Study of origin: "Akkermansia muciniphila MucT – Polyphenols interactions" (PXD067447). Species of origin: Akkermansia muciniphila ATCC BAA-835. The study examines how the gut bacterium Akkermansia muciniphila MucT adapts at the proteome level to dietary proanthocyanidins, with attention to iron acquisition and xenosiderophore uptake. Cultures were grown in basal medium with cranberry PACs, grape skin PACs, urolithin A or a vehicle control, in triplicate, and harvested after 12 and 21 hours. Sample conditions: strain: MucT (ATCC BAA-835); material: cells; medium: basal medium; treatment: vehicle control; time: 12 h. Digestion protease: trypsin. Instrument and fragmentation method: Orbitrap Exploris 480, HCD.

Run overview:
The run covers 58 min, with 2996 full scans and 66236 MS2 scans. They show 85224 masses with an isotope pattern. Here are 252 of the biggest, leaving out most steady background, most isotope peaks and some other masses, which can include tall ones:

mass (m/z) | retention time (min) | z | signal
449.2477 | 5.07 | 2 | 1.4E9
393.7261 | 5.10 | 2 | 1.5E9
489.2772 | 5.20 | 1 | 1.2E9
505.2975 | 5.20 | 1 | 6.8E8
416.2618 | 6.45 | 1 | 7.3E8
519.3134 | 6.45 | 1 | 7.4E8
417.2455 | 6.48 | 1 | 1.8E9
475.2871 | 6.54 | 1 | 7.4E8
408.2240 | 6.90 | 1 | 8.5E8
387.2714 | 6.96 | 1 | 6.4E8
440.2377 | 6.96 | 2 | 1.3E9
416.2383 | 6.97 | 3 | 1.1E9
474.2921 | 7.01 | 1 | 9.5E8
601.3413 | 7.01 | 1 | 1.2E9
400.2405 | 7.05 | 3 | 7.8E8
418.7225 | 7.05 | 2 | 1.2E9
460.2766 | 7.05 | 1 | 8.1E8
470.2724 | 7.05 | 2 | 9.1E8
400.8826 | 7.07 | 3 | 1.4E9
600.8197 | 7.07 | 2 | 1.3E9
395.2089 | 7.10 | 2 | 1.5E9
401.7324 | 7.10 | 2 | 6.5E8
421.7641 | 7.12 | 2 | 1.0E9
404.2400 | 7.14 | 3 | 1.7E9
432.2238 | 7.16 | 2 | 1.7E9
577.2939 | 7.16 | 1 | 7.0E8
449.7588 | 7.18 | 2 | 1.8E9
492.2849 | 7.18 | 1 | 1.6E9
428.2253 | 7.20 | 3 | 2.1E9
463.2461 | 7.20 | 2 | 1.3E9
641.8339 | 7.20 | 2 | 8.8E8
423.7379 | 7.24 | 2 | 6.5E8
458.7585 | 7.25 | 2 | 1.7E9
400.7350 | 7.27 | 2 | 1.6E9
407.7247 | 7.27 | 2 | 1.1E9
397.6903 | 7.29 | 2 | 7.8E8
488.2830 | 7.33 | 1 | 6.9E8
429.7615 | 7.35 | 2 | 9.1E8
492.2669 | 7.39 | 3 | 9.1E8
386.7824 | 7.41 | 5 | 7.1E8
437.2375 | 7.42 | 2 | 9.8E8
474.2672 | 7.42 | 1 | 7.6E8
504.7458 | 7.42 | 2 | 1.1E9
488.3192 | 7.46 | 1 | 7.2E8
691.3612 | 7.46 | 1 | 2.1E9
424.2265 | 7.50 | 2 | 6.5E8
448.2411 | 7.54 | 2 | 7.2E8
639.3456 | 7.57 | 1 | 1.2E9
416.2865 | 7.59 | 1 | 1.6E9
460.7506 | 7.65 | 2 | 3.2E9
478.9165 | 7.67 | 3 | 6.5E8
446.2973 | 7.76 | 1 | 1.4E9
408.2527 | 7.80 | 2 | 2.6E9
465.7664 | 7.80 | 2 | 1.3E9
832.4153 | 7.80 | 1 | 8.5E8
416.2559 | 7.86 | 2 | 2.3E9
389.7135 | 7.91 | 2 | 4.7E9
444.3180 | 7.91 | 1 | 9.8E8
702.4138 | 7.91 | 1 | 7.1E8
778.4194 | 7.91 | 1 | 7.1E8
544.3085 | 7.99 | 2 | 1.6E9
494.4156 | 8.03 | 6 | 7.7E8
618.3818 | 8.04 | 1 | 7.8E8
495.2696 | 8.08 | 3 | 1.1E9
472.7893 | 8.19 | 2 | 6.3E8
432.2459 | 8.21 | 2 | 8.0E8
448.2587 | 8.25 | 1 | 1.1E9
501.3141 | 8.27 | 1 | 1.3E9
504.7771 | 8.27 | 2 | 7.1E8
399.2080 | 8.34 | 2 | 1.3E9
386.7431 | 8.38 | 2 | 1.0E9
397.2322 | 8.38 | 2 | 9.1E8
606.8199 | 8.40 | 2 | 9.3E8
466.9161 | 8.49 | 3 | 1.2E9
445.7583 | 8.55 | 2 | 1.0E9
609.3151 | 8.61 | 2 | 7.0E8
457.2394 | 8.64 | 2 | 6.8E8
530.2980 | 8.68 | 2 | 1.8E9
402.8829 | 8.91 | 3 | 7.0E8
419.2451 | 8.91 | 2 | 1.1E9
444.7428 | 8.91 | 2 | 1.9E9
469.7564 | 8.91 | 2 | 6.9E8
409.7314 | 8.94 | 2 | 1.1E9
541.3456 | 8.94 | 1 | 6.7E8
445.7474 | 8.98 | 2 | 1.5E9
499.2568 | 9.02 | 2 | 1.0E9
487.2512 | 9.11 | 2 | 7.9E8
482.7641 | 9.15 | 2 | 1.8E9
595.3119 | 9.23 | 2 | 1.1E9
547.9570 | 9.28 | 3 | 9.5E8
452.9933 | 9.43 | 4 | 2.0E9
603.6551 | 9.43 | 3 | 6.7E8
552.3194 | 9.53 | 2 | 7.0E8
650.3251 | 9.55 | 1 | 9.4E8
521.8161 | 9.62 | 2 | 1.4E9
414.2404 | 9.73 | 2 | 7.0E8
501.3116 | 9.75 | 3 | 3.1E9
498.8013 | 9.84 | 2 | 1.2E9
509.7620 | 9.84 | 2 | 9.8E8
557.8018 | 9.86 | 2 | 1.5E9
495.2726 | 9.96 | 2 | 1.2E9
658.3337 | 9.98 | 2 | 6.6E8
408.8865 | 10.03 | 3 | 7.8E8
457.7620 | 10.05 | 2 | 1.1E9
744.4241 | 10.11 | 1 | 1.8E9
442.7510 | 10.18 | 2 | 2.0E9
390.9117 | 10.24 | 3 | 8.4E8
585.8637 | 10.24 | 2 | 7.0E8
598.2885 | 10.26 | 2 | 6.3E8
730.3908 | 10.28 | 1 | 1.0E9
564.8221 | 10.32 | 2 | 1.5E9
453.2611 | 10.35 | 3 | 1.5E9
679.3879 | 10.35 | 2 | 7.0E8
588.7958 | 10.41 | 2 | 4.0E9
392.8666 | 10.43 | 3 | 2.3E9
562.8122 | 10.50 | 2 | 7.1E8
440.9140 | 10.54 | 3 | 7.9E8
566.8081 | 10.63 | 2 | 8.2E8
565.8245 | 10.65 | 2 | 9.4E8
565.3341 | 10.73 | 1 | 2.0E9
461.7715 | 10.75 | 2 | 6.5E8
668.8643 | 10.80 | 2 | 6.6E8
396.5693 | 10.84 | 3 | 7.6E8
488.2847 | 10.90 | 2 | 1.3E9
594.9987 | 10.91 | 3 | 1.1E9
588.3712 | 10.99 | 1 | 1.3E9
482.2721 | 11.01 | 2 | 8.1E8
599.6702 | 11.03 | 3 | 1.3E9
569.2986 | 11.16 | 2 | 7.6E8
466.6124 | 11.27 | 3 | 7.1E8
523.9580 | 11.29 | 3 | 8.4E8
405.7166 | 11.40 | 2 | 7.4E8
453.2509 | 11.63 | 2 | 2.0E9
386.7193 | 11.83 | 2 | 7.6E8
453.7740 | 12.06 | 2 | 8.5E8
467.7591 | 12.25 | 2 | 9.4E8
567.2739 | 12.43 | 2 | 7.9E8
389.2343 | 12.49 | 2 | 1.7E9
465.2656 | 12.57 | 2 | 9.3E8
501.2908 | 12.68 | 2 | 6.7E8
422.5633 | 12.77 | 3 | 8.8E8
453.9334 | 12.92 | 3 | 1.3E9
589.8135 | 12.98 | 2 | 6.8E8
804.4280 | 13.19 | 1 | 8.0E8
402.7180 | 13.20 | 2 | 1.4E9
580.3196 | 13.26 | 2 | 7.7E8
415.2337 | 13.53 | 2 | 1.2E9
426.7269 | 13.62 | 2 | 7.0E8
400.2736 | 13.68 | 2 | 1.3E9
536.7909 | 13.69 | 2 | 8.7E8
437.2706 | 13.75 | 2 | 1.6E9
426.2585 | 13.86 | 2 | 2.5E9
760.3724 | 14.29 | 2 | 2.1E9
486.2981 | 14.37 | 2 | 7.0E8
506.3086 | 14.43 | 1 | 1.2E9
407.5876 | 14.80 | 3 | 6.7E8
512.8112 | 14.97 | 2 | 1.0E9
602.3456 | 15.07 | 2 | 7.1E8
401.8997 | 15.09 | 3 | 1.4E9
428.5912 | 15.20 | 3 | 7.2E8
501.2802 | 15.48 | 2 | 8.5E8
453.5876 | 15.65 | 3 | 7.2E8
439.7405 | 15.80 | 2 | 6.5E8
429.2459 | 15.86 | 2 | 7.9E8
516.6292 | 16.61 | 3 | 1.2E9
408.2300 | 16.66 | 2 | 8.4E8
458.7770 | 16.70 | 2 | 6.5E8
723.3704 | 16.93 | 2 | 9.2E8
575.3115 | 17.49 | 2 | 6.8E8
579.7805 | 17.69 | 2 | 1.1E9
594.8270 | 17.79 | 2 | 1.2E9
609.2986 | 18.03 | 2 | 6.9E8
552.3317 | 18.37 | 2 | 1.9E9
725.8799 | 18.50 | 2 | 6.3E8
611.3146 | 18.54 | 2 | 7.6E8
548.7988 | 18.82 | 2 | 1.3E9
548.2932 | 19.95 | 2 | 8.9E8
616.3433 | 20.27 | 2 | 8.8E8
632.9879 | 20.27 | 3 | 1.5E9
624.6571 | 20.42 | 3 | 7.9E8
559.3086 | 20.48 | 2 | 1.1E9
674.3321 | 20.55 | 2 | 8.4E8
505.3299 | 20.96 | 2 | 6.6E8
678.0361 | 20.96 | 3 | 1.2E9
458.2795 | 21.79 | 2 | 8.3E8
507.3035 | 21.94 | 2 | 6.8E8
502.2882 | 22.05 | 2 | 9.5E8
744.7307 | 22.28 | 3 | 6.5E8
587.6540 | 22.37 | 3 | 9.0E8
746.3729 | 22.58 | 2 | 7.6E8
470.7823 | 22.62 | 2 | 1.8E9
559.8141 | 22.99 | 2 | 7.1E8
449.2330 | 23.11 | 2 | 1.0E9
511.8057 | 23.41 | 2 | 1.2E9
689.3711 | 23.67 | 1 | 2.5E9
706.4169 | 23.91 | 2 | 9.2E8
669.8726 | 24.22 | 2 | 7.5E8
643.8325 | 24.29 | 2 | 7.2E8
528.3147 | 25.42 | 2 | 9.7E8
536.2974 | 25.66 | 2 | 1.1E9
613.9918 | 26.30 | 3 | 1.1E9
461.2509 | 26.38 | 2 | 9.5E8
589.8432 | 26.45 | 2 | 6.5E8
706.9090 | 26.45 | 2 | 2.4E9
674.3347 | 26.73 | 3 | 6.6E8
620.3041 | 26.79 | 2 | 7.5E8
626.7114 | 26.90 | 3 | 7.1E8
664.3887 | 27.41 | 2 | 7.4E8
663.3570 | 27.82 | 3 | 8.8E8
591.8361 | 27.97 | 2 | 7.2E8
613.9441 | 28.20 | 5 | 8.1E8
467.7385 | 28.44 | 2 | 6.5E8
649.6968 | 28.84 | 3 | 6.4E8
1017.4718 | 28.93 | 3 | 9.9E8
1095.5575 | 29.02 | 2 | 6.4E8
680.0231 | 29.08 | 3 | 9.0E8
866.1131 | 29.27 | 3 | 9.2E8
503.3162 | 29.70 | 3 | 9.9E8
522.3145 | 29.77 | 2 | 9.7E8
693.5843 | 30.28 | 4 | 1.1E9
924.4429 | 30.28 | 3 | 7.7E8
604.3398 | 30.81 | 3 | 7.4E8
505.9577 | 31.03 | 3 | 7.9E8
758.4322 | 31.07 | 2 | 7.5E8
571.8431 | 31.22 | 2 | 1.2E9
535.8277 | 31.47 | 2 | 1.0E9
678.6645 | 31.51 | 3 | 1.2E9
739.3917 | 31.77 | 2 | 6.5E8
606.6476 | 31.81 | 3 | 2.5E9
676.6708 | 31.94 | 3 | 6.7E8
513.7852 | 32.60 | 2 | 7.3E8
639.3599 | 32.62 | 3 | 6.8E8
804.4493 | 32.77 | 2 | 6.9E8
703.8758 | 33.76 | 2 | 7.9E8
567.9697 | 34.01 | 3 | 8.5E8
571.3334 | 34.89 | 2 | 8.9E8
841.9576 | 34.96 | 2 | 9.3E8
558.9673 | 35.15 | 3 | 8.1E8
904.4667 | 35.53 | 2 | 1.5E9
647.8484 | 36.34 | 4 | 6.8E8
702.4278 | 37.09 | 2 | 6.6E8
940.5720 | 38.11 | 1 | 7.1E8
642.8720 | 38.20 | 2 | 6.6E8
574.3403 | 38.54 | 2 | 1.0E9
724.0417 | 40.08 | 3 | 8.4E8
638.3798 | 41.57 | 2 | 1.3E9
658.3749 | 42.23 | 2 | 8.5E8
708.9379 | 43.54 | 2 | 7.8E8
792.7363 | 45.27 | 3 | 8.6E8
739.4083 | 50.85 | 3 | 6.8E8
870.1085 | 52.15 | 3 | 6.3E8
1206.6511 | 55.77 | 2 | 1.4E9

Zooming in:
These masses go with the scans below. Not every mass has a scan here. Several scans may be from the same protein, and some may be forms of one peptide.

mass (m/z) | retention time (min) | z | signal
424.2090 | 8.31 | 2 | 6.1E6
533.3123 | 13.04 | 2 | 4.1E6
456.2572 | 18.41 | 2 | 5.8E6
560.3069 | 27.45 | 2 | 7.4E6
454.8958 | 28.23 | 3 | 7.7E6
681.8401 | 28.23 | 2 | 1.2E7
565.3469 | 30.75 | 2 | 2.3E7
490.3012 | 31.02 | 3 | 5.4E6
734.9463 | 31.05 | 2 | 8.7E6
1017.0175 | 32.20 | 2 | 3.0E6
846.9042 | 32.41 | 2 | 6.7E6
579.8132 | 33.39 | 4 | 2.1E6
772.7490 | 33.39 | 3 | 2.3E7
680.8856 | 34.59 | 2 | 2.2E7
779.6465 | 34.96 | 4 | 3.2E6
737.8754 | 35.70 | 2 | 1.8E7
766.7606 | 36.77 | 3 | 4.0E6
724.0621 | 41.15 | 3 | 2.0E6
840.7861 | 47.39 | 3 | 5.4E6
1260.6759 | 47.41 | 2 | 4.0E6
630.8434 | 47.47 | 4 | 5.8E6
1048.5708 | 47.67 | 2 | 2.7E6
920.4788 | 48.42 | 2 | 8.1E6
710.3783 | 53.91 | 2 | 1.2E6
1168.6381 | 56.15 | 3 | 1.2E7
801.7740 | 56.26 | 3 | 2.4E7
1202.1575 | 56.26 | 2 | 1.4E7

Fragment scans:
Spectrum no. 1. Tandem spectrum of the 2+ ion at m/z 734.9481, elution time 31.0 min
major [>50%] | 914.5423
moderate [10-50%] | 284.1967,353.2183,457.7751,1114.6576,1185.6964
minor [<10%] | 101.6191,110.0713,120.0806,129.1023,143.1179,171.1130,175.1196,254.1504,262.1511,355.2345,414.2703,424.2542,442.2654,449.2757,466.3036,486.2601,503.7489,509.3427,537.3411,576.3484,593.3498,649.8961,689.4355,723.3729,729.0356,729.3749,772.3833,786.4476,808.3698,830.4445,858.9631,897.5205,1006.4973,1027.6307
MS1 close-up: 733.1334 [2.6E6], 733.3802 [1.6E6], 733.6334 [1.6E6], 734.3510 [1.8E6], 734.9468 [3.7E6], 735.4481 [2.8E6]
Possible sequences: {"GLLASIPQLSSVRK": "almost certain"}
From: Oligopeptide/dipeptide ABC transporter, ATPase subunit (Amuc_1852, B2UN55)
Interpreted peaks:
576.3484	y5
689.4355	y6
914.5423	y8
457.7751	y8++
1027.6307	y9
1114.6576	y10
1185.6964	y11
593.3498	y11++
649.8961	y12++
171.1130	b2
284.1967	b3
355.2345	b4
442.2654	b5
129.1023	y1-H2O
897.5205	y8-NH3
424.2542	b5-H2O
537.3411	b6-H2O
143.1179	a2
414.2703	a5

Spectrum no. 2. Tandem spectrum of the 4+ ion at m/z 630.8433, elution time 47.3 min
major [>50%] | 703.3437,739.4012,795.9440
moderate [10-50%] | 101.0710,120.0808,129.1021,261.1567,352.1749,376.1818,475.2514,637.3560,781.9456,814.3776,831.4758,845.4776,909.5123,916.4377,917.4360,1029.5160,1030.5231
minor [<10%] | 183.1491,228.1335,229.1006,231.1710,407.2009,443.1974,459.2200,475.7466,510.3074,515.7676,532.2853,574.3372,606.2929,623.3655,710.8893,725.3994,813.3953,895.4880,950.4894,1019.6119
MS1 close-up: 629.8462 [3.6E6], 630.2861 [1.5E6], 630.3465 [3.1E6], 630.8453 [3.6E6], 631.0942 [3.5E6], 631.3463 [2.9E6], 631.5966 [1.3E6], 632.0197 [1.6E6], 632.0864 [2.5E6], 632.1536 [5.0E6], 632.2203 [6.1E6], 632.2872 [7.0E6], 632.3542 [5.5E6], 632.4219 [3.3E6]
Possible sequences: {"FFRLDRDIPIFGLVQPMVDGGK": "almost certain"}
From: NADH-quinone oxidoreductase subunit H (nuoH, B2ULY6)
Interpreted peaks:
261.1567	y3
376.1818	y4
475.2514	y5
606.2929	y6
703.3437	y7
352.1749	y7++
950.4894	b7
475.7466	b7++
532.2853	b8++
637.3560	b10++
710.8893	b11++
739.4012	b12++
795.9440	b13++
845.4776	b14++
909.5123	b15++
129.1021	y1-H2O
813.3953	y8-H2O
814.3776	y8-NH3
407.2009	y8-H2O++
228.1335	int VQ
229.1006	int PM
443.1974	int PMVD
101.0710	imm Q
120.0808	imm F

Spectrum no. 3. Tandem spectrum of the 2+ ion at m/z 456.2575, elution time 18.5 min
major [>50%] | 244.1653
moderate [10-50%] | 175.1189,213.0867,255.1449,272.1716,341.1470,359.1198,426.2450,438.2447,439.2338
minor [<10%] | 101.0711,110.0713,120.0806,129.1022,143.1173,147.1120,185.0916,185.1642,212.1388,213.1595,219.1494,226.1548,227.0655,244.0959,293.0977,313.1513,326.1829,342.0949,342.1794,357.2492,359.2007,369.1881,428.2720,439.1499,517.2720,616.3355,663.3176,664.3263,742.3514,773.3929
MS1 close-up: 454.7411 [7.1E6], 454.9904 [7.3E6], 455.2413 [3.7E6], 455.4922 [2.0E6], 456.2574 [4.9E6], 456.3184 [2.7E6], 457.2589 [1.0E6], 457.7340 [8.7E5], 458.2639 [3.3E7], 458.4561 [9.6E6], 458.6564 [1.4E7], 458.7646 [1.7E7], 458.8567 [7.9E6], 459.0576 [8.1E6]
Possible sequences: {"RPSPTTRP": "highly likely"}
From: Conserved hypothetical membrane protein (Amuc_0135, B2ULT5)
Interpreted peaks:
272.1716	y2
438.2447	b4
255.1449	y2-NH3

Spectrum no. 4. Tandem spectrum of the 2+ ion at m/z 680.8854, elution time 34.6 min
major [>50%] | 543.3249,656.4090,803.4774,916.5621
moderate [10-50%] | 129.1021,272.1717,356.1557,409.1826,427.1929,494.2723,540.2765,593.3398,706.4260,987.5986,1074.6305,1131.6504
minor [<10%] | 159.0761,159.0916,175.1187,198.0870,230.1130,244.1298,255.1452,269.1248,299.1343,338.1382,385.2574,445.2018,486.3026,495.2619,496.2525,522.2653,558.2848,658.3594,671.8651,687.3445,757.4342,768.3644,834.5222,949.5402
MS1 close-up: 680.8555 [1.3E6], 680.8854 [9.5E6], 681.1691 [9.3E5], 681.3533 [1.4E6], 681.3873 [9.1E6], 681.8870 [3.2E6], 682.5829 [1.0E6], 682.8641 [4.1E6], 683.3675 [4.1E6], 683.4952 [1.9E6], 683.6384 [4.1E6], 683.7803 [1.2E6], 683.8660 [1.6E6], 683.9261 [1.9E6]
Possible sequences: {"AGTGSALFLGTLPR": "almost certain"}
From: Conserved hypothetical membrane protein (Amuc_0135, B2ULT5)
Interpreted peaks:
175.1187	y1
272.1717	y2
385.2574	y3
486.3026	y4
543.3249	y5
656.4090	y6
803.4774	y7
916.5621	y8
987.5986	y9
1074.6305	y10
1131.6504	y11
230.1130	b3
445.2018	b6
558.2848	b7
255.1452	y2-NH3
269.1248	b4-H2O
356.1557	b5-H2O
427.1929	b6-H2O
540.2765	b7-H2O
687.3445	b8-H2O
159.0761	int GT

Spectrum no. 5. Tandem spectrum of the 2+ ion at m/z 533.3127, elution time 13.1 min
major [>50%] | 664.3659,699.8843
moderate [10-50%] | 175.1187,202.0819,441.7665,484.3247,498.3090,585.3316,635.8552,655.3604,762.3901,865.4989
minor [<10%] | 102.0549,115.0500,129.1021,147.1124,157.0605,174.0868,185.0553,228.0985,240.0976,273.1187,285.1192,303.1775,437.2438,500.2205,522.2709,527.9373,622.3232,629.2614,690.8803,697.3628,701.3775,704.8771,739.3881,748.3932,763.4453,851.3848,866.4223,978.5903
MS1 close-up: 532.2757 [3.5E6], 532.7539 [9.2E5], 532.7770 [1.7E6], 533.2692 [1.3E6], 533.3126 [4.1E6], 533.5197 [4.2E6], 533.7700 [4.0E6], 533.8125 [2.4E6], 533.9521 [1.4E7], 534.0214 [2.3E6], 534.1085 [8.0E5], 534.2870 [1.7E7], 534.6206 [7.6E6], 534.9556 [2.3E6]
Possible sequences: {"VRIPAPEQR": "highly likely"}
From: Oligopeptide/dipeptide ABC transporter, ATPase subunit (Amuc_1852, B2UN55)
Interpreted peaks:
175.1187	y1
303.1775	y2
697.3628	y6
763.4453	b7
437.2438	b8-H2O++
102.0549	imm E

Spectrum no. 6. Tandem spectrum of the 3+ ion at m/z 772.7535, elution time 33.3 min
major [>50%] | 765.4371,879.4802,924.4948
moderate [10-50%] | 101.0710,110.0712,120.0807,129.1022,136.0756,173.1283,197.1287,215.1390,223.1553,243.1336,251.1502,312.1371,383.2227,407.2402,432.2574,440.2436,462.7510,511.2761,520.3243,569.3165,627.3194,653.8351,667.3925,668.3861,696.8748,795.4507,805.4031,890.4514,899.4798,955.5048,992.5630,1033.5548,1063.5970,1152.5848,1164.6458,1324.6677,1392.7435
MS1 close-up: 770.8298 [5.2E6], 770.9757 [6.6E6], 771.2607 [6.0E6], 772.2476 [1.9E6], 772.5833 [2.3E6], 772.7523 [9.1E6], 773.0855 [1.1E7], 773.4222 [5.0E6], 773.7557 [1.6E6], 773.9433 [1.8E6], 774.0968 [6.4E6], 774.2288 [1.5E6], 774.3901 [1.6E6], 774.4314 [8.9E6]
Possible sequences: {"HIGVIFQEPMTALNPVHSIGR": "highly likely"}
From: Oligopeptide/dipeptide ABC transporter, ATPase subunit (Amuc_1852, B2UN55)
Interpreted peaks:
432.2574	y4
569.3165	y5
668.3861	y6
765.4371	y7
383.2227	y7++
879.4802	y8
440.2436	y8++
992.5630	y9
1063.5970	y10
1164.6458	y11
1392.7435	y13
696.8748	y13++
955.5048	y17++
1033.5548	y19++
251.1502	b2
407.2402	b4
520.3243	b5
667.3925	b6
795.4507	b7
924.4948	b8
462.7510	b8++
511.2761	b9++
1152.5848	b10
627.3194	b11++
1324.6677	b12
890.4514	y16-NH3++
653.8351	b12-H2O++
223.1553	a2
197.1287	int PV
101.0710	imm Q
110.0712	imm H
120.0807	imm F

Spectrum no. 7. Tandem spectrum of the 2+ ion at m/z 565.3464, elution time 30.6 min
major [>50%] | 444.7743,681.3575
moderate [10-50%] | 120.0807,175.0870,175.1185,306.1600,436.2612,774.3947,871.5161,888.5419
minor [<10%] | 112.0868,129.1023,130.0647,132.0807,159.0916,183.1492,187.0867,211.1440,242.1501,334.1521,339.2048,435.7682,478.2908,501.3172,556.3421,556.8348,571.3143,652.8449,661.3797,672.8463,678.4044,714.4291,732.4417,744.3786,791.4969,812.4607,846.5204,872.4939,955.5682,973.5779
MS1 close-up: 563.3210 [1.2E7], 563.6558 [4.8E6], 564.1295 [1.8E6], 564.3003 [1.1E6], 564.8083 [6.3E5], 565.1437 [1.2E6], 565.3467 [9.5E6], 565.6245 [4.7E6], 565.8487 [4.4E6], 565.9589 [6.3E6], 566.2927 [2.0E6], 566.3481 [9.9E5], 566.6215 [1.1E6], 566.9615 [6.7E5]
Possible sequences: {"AGIPLSIFRR": "almost certain"}
From: NADH-quinone oxidoreductase subunit H (nuoH, B2ULY6)
Interpreted peaks:
175.1185	y1
478.2908	y3
678.4044	y5
791.4969	y6
888.5419	y7
444.7743	y7++
501.3172	y8++
242.1501	b3
339.2048	b4
955.5682	b9
661.3797	y5-NH3
871.5161	y7-NH3
435.7682	y7-H2O++
436.2612	y7-NH3++
556.3421	precursor-H2O++
556.8348	precursor-NH3++
183.1492	int IP-CO
211.1440	int IP
714.4291	int PLSIFR
112.0868	imm R-NH3
120.0807	imm F

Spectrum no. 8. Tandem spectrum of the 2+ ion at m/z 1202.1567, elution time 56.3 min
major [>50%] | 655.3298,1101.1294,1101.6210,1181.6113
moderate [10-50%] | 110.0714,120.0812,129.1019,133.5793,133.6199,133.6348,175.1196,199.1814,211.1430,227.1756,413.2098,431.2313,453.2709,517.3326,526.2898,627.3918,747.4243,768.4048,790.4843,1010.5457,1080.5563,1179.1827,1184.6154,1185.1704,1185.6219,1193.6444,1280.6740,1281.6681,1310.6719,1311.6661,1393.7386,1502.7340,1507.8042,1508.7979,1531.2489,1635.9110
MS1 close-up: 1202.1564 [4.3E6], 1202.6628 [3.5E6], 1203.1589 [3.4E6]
Possible sequences: {"SDPLLEIKNLVTGFETESGLLK": "almost certain"}
From: Oligopeptide/dipeptide ABC transporter, ATPase subunit (Amuc_1852, B2UN55)
Interpreted peaks:
517.3326	y5
747.4243	y7
1080.5563	y10
1181.6113	y11
1280.6740	y12
1393.7386	y13
1507.8042	y14
1635.9110	y15
1101.1294	y20++
413.2098	b4
526.2898	b5
655.3298	b6
768.4048	b7
1010.5457	b9
129.1019	y1-H2O
1193.6444	precursor-NH3++
199.1814	int LL-CO
211.1430	int PL
227.1756	int LL
453.2709	int PLLE
120.0812	imm F
1281.6681	y12 isotope
1508.7979	y14 isotope

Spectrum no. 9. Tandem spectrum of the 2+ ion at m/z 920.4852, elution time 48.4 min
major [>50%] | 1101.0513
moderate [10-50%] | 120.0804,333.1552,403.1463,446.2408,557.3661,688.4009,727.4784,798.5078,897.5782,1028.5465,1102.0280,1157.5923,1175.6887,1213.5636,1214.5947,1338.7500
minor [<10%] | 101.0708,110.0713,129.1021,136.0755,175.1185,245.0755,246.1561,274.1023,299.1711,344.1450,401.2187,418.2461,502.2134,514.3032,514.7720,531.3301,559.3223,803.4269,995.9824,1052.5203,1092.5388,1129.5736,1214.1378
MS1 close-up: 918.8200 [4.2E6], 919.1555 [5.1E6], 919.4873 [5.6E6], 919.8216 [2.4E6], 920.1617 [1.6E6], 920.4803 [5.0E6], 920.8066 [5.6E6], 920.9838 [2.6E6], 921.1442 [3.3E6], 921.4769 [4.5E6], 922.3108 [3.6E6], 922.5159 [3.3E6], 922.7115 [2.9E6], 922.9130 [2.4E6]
Possible sequences: {"SADEVYFMVAGLPLTVK": "almost certain"}
From: Adenosylcobinamide kinase (CXT95_03420, A0AAX0WLC5)
Interpreted peaks:
557.3661	y5
727.4784	y7
798.5078	y8
897.5782	y9
1175.6887	y11
1338.7500	y12
274.1023	b3
403.1463	b4
502.2134	b5
129.1021	y1-H2O
344.1450	int DEV
120.0804	imm F
136.0755	imm Y

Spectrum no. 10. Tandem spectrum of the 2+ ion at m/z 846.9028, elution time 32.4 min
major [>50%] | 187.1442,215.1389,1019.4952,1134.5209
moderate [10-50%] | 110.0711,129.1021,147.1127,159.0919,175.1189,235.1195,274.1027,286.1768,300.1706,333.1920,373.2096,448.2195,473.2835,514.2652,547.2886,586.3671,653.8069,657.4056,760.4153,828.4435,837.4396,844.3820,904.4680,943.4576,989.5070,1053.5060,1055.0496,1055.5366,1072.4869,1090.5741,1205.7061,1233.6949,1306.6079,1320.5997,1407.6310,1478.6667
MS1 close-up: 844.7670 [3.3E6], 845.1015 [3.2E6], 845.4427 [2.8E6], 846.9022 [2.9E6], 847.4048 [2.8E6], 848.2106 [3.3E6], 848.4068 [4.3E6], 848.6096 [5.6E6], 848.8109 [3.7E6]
Possible sequences: {"TLASWDDGSCALAQVR": "almost certain"}
From: Conserved hypothetical membrane protein (Amuc_0135, B2ULT5)
Interpreted peaks:
175.1189	y1
473.2835	y4
586.3671	y5
657.4056	y6
760.4153	y7
904.4680	y9
1019.4952	y10
1134.5209	y11
1320.5997	y12
1407.6310	y13
1478.6667	y14
215.1389	b2
286.1768	b3
373.2096	b4
187.1442	a2
159.0919	imm W

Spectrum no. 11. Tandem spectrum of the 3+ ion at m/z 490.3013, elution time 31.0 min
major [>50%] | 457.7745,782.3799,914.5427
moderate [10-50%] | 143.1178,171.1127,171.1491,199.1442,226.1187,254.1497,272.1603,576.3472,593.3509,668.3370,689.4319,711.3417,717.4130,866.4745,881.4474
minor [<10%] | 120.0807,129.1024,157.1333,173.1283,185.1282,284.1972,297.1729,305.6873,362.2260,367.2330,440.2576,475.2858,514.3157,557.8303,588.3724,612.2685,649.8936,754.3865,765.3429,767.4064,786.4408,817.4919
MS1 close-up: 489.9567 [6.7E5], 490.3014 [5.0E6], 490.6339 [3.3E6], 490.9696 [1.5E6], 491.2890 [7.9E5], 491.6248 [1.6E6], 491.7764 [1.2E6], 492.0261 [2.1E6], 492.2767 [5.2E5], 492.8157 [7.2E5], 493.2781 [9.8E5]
The same neutral mass as scan 1, at another charge and at about the same time. Recurring here: scan 1's b2, b3, y5, y6, y8, y8++, y11++ and y12++.
Possible sequences: {"GLLASIPQLSSVRK": "almost certain"}
From: Oligopeptide/dipeptide ABC transporter, ATPase subunit (Amuc_1852, B2UN55)
Interpreted peaks:
576.3472	y5
689.4319	y6
817.4919	y7
914.5427	y8
457.7745	y8++
514.3157	y9++
557.8303	y10++
593.3509	y11++
649.8936	y12++
171.1127	b2
284.1972	b3
129.1024	y1-H2O
143.1178	a2
157.1333	int LA-CO
185.1282	int LA
226.1187	int PQ
254.1497	int LAS-H2O
272.1603	int LAS

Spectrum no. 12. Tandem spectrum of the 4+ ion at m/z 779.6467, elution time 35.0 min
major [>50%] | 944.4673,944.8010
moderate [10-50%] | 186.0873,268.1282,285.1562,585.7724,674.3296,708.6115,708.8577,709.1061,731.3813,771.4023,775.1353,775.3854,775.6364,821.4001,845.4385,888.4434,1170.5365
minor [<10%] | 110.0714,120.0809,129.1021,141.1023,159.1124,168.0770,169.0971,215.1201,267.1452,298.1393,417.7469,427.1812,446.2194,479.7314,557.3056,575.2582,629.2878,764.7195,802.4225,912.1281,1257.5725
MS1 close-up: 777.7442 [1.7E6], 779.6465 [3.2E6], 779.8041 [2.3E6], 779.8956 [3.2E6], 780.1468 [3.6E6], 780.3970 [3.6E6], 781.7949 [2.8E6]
Possible sequences: {"QGVPAEELTERPPLVEISPDHFVEACPR": "almost certain"}
From: Oligopeptide/dipeptide ABC transporter, ATPase subunit (Amuc_1852, B2UN55)
Interpreted peaks:
446.2194	y4
575.2582	y5
674.3296	y6
821.4001	y7
479.7314	y8++
1170.5365	y10
585.7724	y10++
1257.5725	y11
629.2878	y11++
764.7195	y20+++
802.4225	y21+++
845.4385	y22+++
888.4434	y23+++
912.1281	y24+++
944.4673	y25+++
708.6115	y25++++
186.0873	b2
285.1562	b3
168.0770	b2-H2O
267.1452	b3-H2O
268.1282	b3-NH3
775.1353	precursor-H2O++++
775.3854	precursor-NH3++++
141.1023	int PA-CO
169.0971	int PA
298.1393	int PAE
427.1812	int PAEE
110.0714	imm H
120.0809	imm F
708.8577	y25++++ isotope
709.1061	y25++++ 2nd isotope
775.6364	precursor-NH3++++ isotope
944.8010	y25+++ isotope

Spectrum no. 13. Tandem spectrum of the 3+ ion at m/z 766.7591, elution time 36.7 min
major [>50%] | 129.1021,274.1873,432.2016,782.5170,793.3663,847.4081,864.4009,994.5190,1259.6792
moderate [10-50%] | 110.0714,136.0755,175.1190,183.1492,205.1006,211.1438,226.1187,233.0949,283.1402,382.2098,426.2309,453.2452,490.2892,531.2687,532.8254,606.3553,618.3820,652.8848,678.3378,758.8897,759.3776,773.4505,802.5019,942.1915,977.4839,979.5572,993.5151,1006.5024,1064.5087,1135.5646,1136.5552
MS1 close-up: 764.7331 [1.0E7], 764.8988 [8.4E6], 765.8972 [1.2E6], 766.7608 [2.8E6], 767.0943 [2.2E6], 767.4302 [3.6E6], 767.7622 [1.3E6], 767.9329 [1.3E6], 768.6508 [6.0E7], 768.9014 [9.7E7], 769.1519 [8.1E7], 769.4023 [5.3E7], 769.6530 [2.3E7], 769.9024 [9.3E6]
Possible sequences: {"KTKLPTIPGQVASIADFVPGCR": "almost certain"}
From: Oligopeptide/dipeptide ABC transporter, ATPase subunit (Amuc_1852, B2UN55)
Interpreted peaks:
175.1190	y1
432.2016	y4
531.2687	y5
678.3378	y6
793.3663	y7
864.4009	y8
977.4839	y9
1064.5087	y10
1135.5646	y11
758.8897	y15++
782.5170	b7
532.8254	b10++
652.8848	b13-NH3++
283.1402	int PGQ
382.2098	int PGQV
453.2452	int PGQVA

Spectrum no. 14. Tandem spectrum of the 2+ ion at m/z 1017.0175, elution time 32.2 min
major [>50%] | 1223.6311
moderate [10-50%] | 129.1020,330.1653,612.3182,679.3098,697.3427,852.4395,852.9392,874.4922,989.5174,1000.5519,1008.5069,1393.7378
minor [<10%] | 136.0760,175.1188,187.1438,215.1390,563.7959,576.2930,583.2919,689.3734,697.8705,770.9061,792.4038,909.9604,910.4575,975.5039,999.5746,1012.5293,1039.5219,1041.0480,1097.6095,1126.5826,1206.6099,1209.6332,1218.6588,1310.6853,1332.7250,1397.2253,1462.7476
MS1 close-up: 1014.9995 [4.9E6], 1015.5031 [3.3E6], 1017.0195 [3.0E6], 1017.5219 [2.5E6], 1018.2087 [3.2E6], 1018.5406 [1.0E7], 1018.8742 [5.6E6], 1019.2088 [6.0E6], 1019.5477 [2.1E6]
Possible sequences: {"TLDYFGLPHDGKIANLCR": "almost certain"}
From: NADH-quinone oxidoreductase subunit H (nuoH, B2ULY6)
Interpreted peaks:
175.1188	y1
576.2930	y5
689.3734	y6
874.4922	y8
989.5174	y9
1126.5826	y10
563.7959	y10++
1223.6311	y11
612.3182	y11++
1393.7378	y13
770.9061	y14++
852.4395	y15++
909.9604	y16++
215.1390	b2
330.1653	b3
1206.6099	y11-NH3
679.3098	b6-H2O
187.1438	a2
1008.5069	precursor-NH3++
136.0760	imm Y
852.9392	y15++ isotope
910.4575	y16++ isotope

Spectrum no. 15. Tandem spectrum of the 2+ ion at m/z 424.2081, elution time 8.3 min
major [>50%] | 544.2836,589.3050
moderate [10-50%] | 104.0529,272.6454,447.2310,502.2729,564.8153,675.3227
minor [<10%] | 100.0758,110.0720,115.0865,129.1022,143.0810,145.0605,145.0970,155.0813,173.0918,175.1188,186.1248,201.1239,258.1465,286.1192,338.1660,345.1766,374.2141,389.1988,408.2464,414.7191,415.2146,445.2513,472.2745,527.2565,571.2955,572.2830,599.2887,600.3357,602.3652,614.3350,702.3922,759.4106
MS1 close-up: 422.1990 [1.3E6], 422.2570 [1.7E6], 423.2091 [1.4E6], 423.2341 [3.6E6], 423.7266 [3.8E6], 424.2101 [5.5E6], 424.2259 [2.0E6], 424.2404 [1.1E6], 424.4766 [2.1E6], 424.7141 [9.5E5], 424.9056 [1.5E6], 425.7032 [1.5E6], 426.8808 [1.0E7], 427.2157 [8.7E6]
Possible sequences: {"ATMPGNTR": "almost certain"}
From: Conserved hypothetical membrane protein (Amuc_0135, B2ULT5)
Interpreted peaks:
175.1188	y1
447.2310	y4
544.2836	y5
272.6454	y5++
675.3227	y6
338.1660	y6++
173.0918	b2
527.2565	y5-NH3
155.0813	b2-H2O
286.1192	b3-H2O
145.0970	a2
104.0529	imm M
Probably co-isolated: SGLSGAAQR (2+, m/z 423.73): b2 145.0605, b3 258.1465, b4 345.1766, y3 374.2141, y4 445.2513, y5 502.2729, y6 589.3050, y7 702.3922, y8 759.4106

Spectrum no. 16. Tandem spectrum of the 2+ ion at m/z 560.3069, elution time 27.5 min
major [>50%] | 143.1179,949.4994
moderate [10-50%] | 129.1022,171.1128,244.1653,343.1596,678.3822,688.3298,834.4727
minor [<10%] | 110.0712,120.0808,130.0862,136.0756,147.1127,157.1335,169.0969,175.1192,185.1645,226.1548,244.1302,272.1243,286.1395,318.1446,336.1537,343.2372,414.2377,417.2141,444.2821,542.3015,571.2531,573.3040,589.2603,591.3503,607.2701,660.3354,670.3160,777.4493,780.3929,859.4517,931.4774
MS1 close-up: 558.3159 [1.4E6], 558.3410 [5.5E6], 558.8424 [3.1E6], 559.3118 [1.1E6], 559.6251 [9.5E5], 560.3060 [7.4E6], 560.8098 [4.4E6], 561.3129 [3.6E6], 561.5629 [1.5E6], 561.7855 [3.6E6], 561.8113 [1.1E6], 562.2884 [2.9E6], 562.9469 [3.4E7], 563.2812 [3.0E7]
Possible sequences: {"AVDGVSFTVPK": "almost certain"}
From: Oligopeptide/dipeptide ABC transporter, ATPase subunit (Amuc_1852, B2UN55)
Interpreted peaks:
147.1127	y1
244.1653	y2
343.2372	y3
444.2821	y4
591.3503	y5
678.3822	y6
777.4493	y7
834.4727	y8
949.4994	y9
171.1128	b2
286.1395	b3
343.1596	b4
129.1022	y1-H2O
130.0862	y1-NH3
226.1548	y2-H2O
143.1179	a2
244.1302	int GVS
272.1243	int VDG
318.1446	int SFT-H2O
336.1537	int SFT
120.0808	imm F

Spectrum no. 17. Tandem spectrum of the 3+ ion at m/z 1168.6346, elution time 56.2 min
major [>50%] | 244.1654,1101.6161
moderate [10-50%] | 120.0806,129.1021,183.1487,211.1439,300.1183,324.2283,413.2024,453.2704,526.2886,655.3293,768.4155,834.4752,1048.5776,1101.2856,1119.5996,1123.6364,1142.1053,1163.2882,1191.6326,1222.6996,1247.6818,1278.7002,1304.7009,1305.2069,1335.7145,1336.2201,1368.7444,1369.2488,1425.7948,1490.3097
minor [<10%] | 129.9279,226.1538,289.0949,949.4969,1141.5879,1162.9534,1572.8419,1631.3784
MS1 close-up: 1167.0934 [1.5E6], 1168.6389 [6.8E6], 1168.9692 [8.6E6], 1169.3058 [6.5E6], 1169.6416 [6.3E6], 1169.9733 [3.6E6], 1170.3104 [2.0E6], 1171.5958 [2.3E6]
Against scan 8, the neutral mass is about 1100.58 Da heavier. Shared peaks include scan 8's b4, b5, b6 and b7.
Possible sequences: {"SDPLLEIKNLVTGFETESGLLKAVDGVSFTVPK": "highly likely"}
From: Oligopeptide/dipeptide ABC transporter, ATPase subunit (Amuc_1852, B2UN55)
Interpreted peaks:
244.1654	y2
834.4752	y8
949.4969	y9
1048.5776	y10
1119.5996	y11
1247.6818	y12
1141.5879	y22++
1304.7009	y25++
1368.7444	y26++
1101.2856	y31+++
300.1183	b3
413.2024	b4
526.2886	b5
655.3293	b6
768.4155	b7
1123.6364	b10
1222.6996	b11
1335.7145	b25++
129.1021	y1-H2O
226.1538	y2-H2O
1572.8419	b30-NH3++
1162.9534	precursor-NH3+++
183.1487	int PL-CO
211.1439	int PL
324.2283	int PLL
453.2704	int PLLE
120.0806	imm F
1163.2882	precursor-NH3+++ isotope
1305.2069	y25++ isotope
1336.2201	b25++ isotope
1369.2488	y26++ isotope

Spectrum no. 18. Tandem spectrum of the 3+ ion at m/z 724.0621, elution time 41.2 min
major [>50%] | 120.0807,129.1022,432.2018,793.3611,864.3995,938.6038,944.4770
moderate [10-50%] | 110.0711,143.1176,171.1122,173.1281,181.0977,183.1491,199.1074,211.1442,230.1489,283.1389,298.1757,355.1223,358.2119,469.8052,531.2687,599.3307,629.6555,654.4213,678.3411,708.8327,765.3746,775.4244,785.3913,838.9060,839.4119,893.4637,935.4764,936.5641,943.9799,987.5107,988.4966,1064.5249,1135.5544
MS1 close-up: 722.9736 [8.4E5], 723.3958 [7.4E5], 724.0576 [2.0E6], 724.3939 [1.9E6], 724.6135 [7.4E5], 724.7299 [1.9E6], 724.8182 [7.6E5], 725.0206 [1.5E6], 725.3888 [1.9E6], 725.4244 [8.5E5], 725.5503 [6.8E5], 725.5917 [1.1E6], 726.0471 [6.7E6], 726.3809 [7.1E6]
Compared with scan 13, this peptide measures about 128.09 Da lighter. The peaks in common include that scan's y4, y5, y6, y7, y8, y10 and y11. Shifted by that mass: scan 13's b7 to 654.4213 (b6 here).
Possible sequences: {"TKLPTIPGQVASIADFVPGCR": "almost certain"}
From: Oligopeptide/dipeptide ABC transporter, ATPase subunit (Amuc_1852, B2UN55)
Interpreted peaks:
432.2018	y4
531.2687	y5
678.3411	y6
793.3611	y7
864.3995	y8
1064.5249	y10
1135.5544	y11
230.1489	b2
654.4213	b6
936.5641	b9
283.1389	int PGQ
120.0807	imm F

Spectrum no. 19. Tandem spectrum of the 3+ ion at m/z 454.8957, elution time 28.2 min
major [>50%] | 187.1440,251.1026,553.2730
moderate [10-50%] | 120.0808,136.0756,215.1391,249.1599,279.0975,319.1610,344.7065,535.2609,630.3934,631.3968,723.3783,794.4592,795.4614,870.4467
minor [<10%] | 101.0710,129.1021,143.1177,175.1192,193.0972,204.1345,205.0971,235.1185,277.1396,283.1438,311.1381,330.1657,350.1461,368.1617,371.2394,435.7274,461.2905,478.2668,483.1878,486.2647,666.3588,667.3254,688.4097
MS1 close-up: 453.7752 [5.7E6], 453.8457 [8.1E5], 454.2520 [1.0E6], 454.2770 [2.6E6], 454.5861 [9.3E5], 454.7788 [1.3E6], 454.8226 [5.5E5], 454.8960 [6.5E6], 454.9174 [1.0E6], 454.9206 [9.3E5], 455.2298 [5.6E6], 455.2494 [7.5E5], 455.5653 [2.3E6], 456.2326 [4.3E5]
Relative to scan 14, the neutral mass is about 670.36 Da lighter. Shared peaks include scan 14's b2 and b3. Moved by the same mass, divided by the ion's charge: scan 14's y8 to 204.1345 (y2 here), y9 to 319.1610 (y3 here), y11 to 553.2730 (y5 here), y11++ to 277.1396 (y5++ here), y13 to 723.3783 (y7 here).
Possible sequences: {"TLDYFGLPHDGK": "almost certain"}
From: NADH-quinone oxidoreductase subunit H (nuoH, B2ULY6)
Interpreted peaks:
204.1345	y2
319.1610	y3
553.2730	y5
277.1396	y5++
666.3588	y6
723.3783	y7
870.4467	y8
435.7274	y8++
215.1391	b2
330.1657	b3
129.1021	y1-H2O
535.2609	y5-H2O
187.1440	a2
205.0971	int FG
235.1185	int PH
251.1026	int DY-CO
279.0975	int DY
283.1438	int YF-CO
311.1381	int YF
350.1461	int PHD
368.1617	int YFG
483.1878	int DYFG
120.0808	imm F
136.0756	imm Y

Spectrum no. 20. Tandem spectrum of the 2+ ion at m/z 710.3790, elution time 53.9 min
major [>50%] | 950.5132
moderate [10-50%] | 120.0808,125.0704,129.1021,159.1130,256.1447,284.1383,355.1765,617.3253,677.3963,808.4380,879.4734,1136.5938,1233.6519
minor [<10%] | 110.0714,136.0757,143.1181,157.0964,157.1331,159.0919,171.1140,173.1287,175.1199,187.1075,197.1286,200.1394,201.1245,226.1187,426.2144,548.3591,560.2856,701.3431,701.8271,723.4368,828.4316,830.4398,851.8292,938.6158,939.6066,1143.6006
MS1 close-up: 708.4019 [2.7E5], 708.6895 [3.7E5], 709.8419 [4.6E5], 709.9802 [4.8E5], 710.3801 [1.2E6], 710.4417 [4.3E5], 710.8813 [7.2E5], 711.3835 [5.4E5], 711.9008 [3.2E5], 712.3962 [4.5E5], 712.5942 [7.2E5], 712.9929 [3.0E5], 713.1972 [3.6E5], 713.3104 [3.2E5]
Possible sequences: {"SVPWAAMEFLLR": "almost certain"}
From: Conserved hypothetical membrane protein (Amuc_0135, B2ULT5)
Interpreted peaks:
175.1199	y1
548.3591	y4
677.3963	y5
808.4380	y6
879.4734	y7
950.5132	y8
1136.5938	y9
1233.6519	y10
617.3253	y10++
187.1075	b2
560.2856	y9-NH3++
159.1130	a2
197.1286	int VP
256.1447	int PW-CO
284.1383	int PW
355.1765	int PWA
426.2144	int PWAA
120.0808	imm F
159.0919	imm W

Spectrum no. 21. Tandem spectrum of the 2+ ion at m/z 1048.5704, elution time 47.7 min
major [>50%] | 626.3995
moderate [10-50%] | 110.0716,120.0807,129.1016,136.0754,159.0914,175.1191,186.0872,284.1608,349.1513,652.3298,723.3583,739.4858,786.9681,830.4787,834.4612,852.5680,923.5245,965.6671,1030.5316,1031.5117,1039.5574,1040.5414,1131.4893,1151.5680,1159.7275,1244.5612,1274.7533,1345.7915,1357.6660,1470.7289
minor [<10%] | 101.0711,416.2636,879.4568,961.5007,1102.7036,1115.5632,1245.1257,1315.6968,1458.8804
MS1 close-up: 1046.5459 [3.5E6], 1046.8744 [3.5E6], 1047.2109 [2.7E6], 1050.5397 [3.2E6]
Possible sequences: {"YSWSNLADGHLLLPLLQR": "almost certain"}
From: Conserved hypothetical membrane protein (Amuc_0135, B2ULT5)
Interpreted peaks:
175.1191	y1
416.2636	y3
626.3995	y5
739.4858	y6
852.5680	y7
965.6671	y8
1102.7036	y9
1159.7275	y10
1274.7533	y11
1345.7915	y12
1458.8804	y13
786.9681	y14++
830.4787	y15++
923.5245	y16++
1131.4893	b10
1244.5612	b11
1357.6660	b12
1470.7289	b13
961.5007	b17++
1039.5574	precursor-H2O++
101.0711	imm Q
110.0716	imm H
136.0754	imm Y
159.0914	imm W

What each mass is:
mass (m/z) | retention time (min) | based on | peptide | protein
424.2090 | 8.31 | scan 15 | ATMPGNTR | Conserved hypothetical membrane protein (B2ULT5)
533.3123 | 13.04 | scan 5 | VRIPAPEQR | Oligopeptide/dipeptide ABC transporter, ATPase subunit (B2UN55)
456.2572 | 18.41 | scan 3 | RPSPTTRP | Conserved hypothetical membrane protein (B2ULT5)
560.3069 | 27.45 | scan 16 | AVDGVSFTVPK | Oligopeptide/dipeptide ABC transporter, ATPase subunit (B2UN55)
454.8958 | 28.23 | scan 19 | TLDYFGLPHDGK | nuoH
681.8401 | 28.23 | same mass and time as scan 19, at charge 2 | TLDYFGLPHDGK | nuoH
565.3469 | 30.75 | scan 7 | AGIPLSIFRR | nuoH
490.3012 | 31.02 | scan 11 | GLLASIPQLSSVRK | Oligopeptide/dipeptide ABC transporter, ATPase subunit (B2UN55)
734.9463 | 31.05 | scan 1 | GLLASIPQLSSVRK | Oligopeptide/dipeptide ABC transporter, ATPase subunit (B2UN55)
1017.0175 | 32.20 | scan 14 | TLDYFGLPHDGKIANLCR | nuoH
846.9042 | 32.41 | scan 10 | TLASWDDGSCALAQVR | Conserved hypothetical membrane protein (B2ULT5)
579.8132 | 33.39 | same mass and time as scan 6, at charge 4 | HIGVIFQEPMTALNPVHSIGR | Oligopeptide/dipeptide ABC transporter, ATPase subunit (B2UN55)
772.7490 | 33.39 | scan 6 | HIGVIFQEPMTALNPVHSIGR | Oligopeptide/dipeptide ABC transporter, ATPase subunit (B2UN55)
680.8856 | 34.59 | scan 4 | AGTGSALFLGTLPR | Conserved hypothetical membrane protein (B2ULT5)
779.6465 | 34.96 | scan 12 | QGVPAEELTERPPLVEISPDHFVEACPR | Oligopeptide/dipeptide ABC transporter, ATPase subunit (B2UN55)
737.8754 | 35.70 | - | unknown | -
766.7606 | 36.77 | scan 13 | KTKLPTIPGQVASIADFVPGCR | Oligopeptide/dipeptide ABC transporter, ATPase subunit (B2UN55)
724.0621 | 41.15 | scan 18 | TKLPTIPGQVASIADFVPGCR | Oligopeptide/dipeptide ABC transporter, ATPase subunit (B2UN55)
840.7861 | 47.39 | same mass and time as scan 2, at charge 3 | FFRLDRDIPIFGLVQPMVDGGK | nuoH
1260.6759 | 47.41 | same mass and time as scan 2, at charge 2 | FFRLDRDIPIFGLVQPMVDGGK | nuoH
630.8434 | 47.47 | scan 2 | FFRLDRDIPIFGLVQPMVDGGK | nuoH
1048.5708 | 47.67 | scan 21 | YSWSNLADGHLLLPLLQR | Conserved hypothetical membrane protein (B2ULT5)
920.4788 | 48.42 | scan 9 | SADEVYFMVAGLPLTVK | Adenosylcobinamide kinase (A0AAX0WLC5)
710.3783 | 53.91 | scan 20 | SVPWAAMEFLLR | Conserved hypothetical membrane protein (B2ULT5)
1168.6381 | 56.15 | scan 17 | SDPLLEIKNLVTGFETESGLLKAVDGVSFTVPK | Oligopeptide/dipeptide ABC transporter, ATPase subunit (B2UN55)
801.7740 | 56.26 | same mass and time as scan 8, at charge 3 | SDPLLEIKNLVTGFETESGLLK | Oligopeptide/dipeptide ABC transporter, ATPase subunit (B2UN55)
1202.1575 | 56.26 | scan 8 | SDPLLEIKNLVTGFETESGLLK | Oligopeptide/dipeptide ABC transporter, ATPase subunit (B2UN55)

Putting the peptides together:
- Scans 1, 5, 6, 8, 11, 12, 13, 16, 17 and 18: 9 peptides of Oligopeptide/dipeptide ABC transporter, ATPase subunit (Amuc_1852, B2UN55). These scans cover residues 2-34, 93-113, 141-149, 255-289 and 294-321 of its 325 residues.
- Scans 2, 7, 14 and 19: 4 peptides of NADH-quinone oxidoreductase subunit H (nuoH, B2ULY6). These scans cover residues 62-71 and 83-122 of its 422 residues.
- Scans 3, 4, 10, 15, 20 and 21: 6 peptides of Conserved hypothetical membrane protein (Amuc_0135, B2ULT5). These scans cover residues 31-42, 360-367, 476-523 and 653-660 of its 660 residues.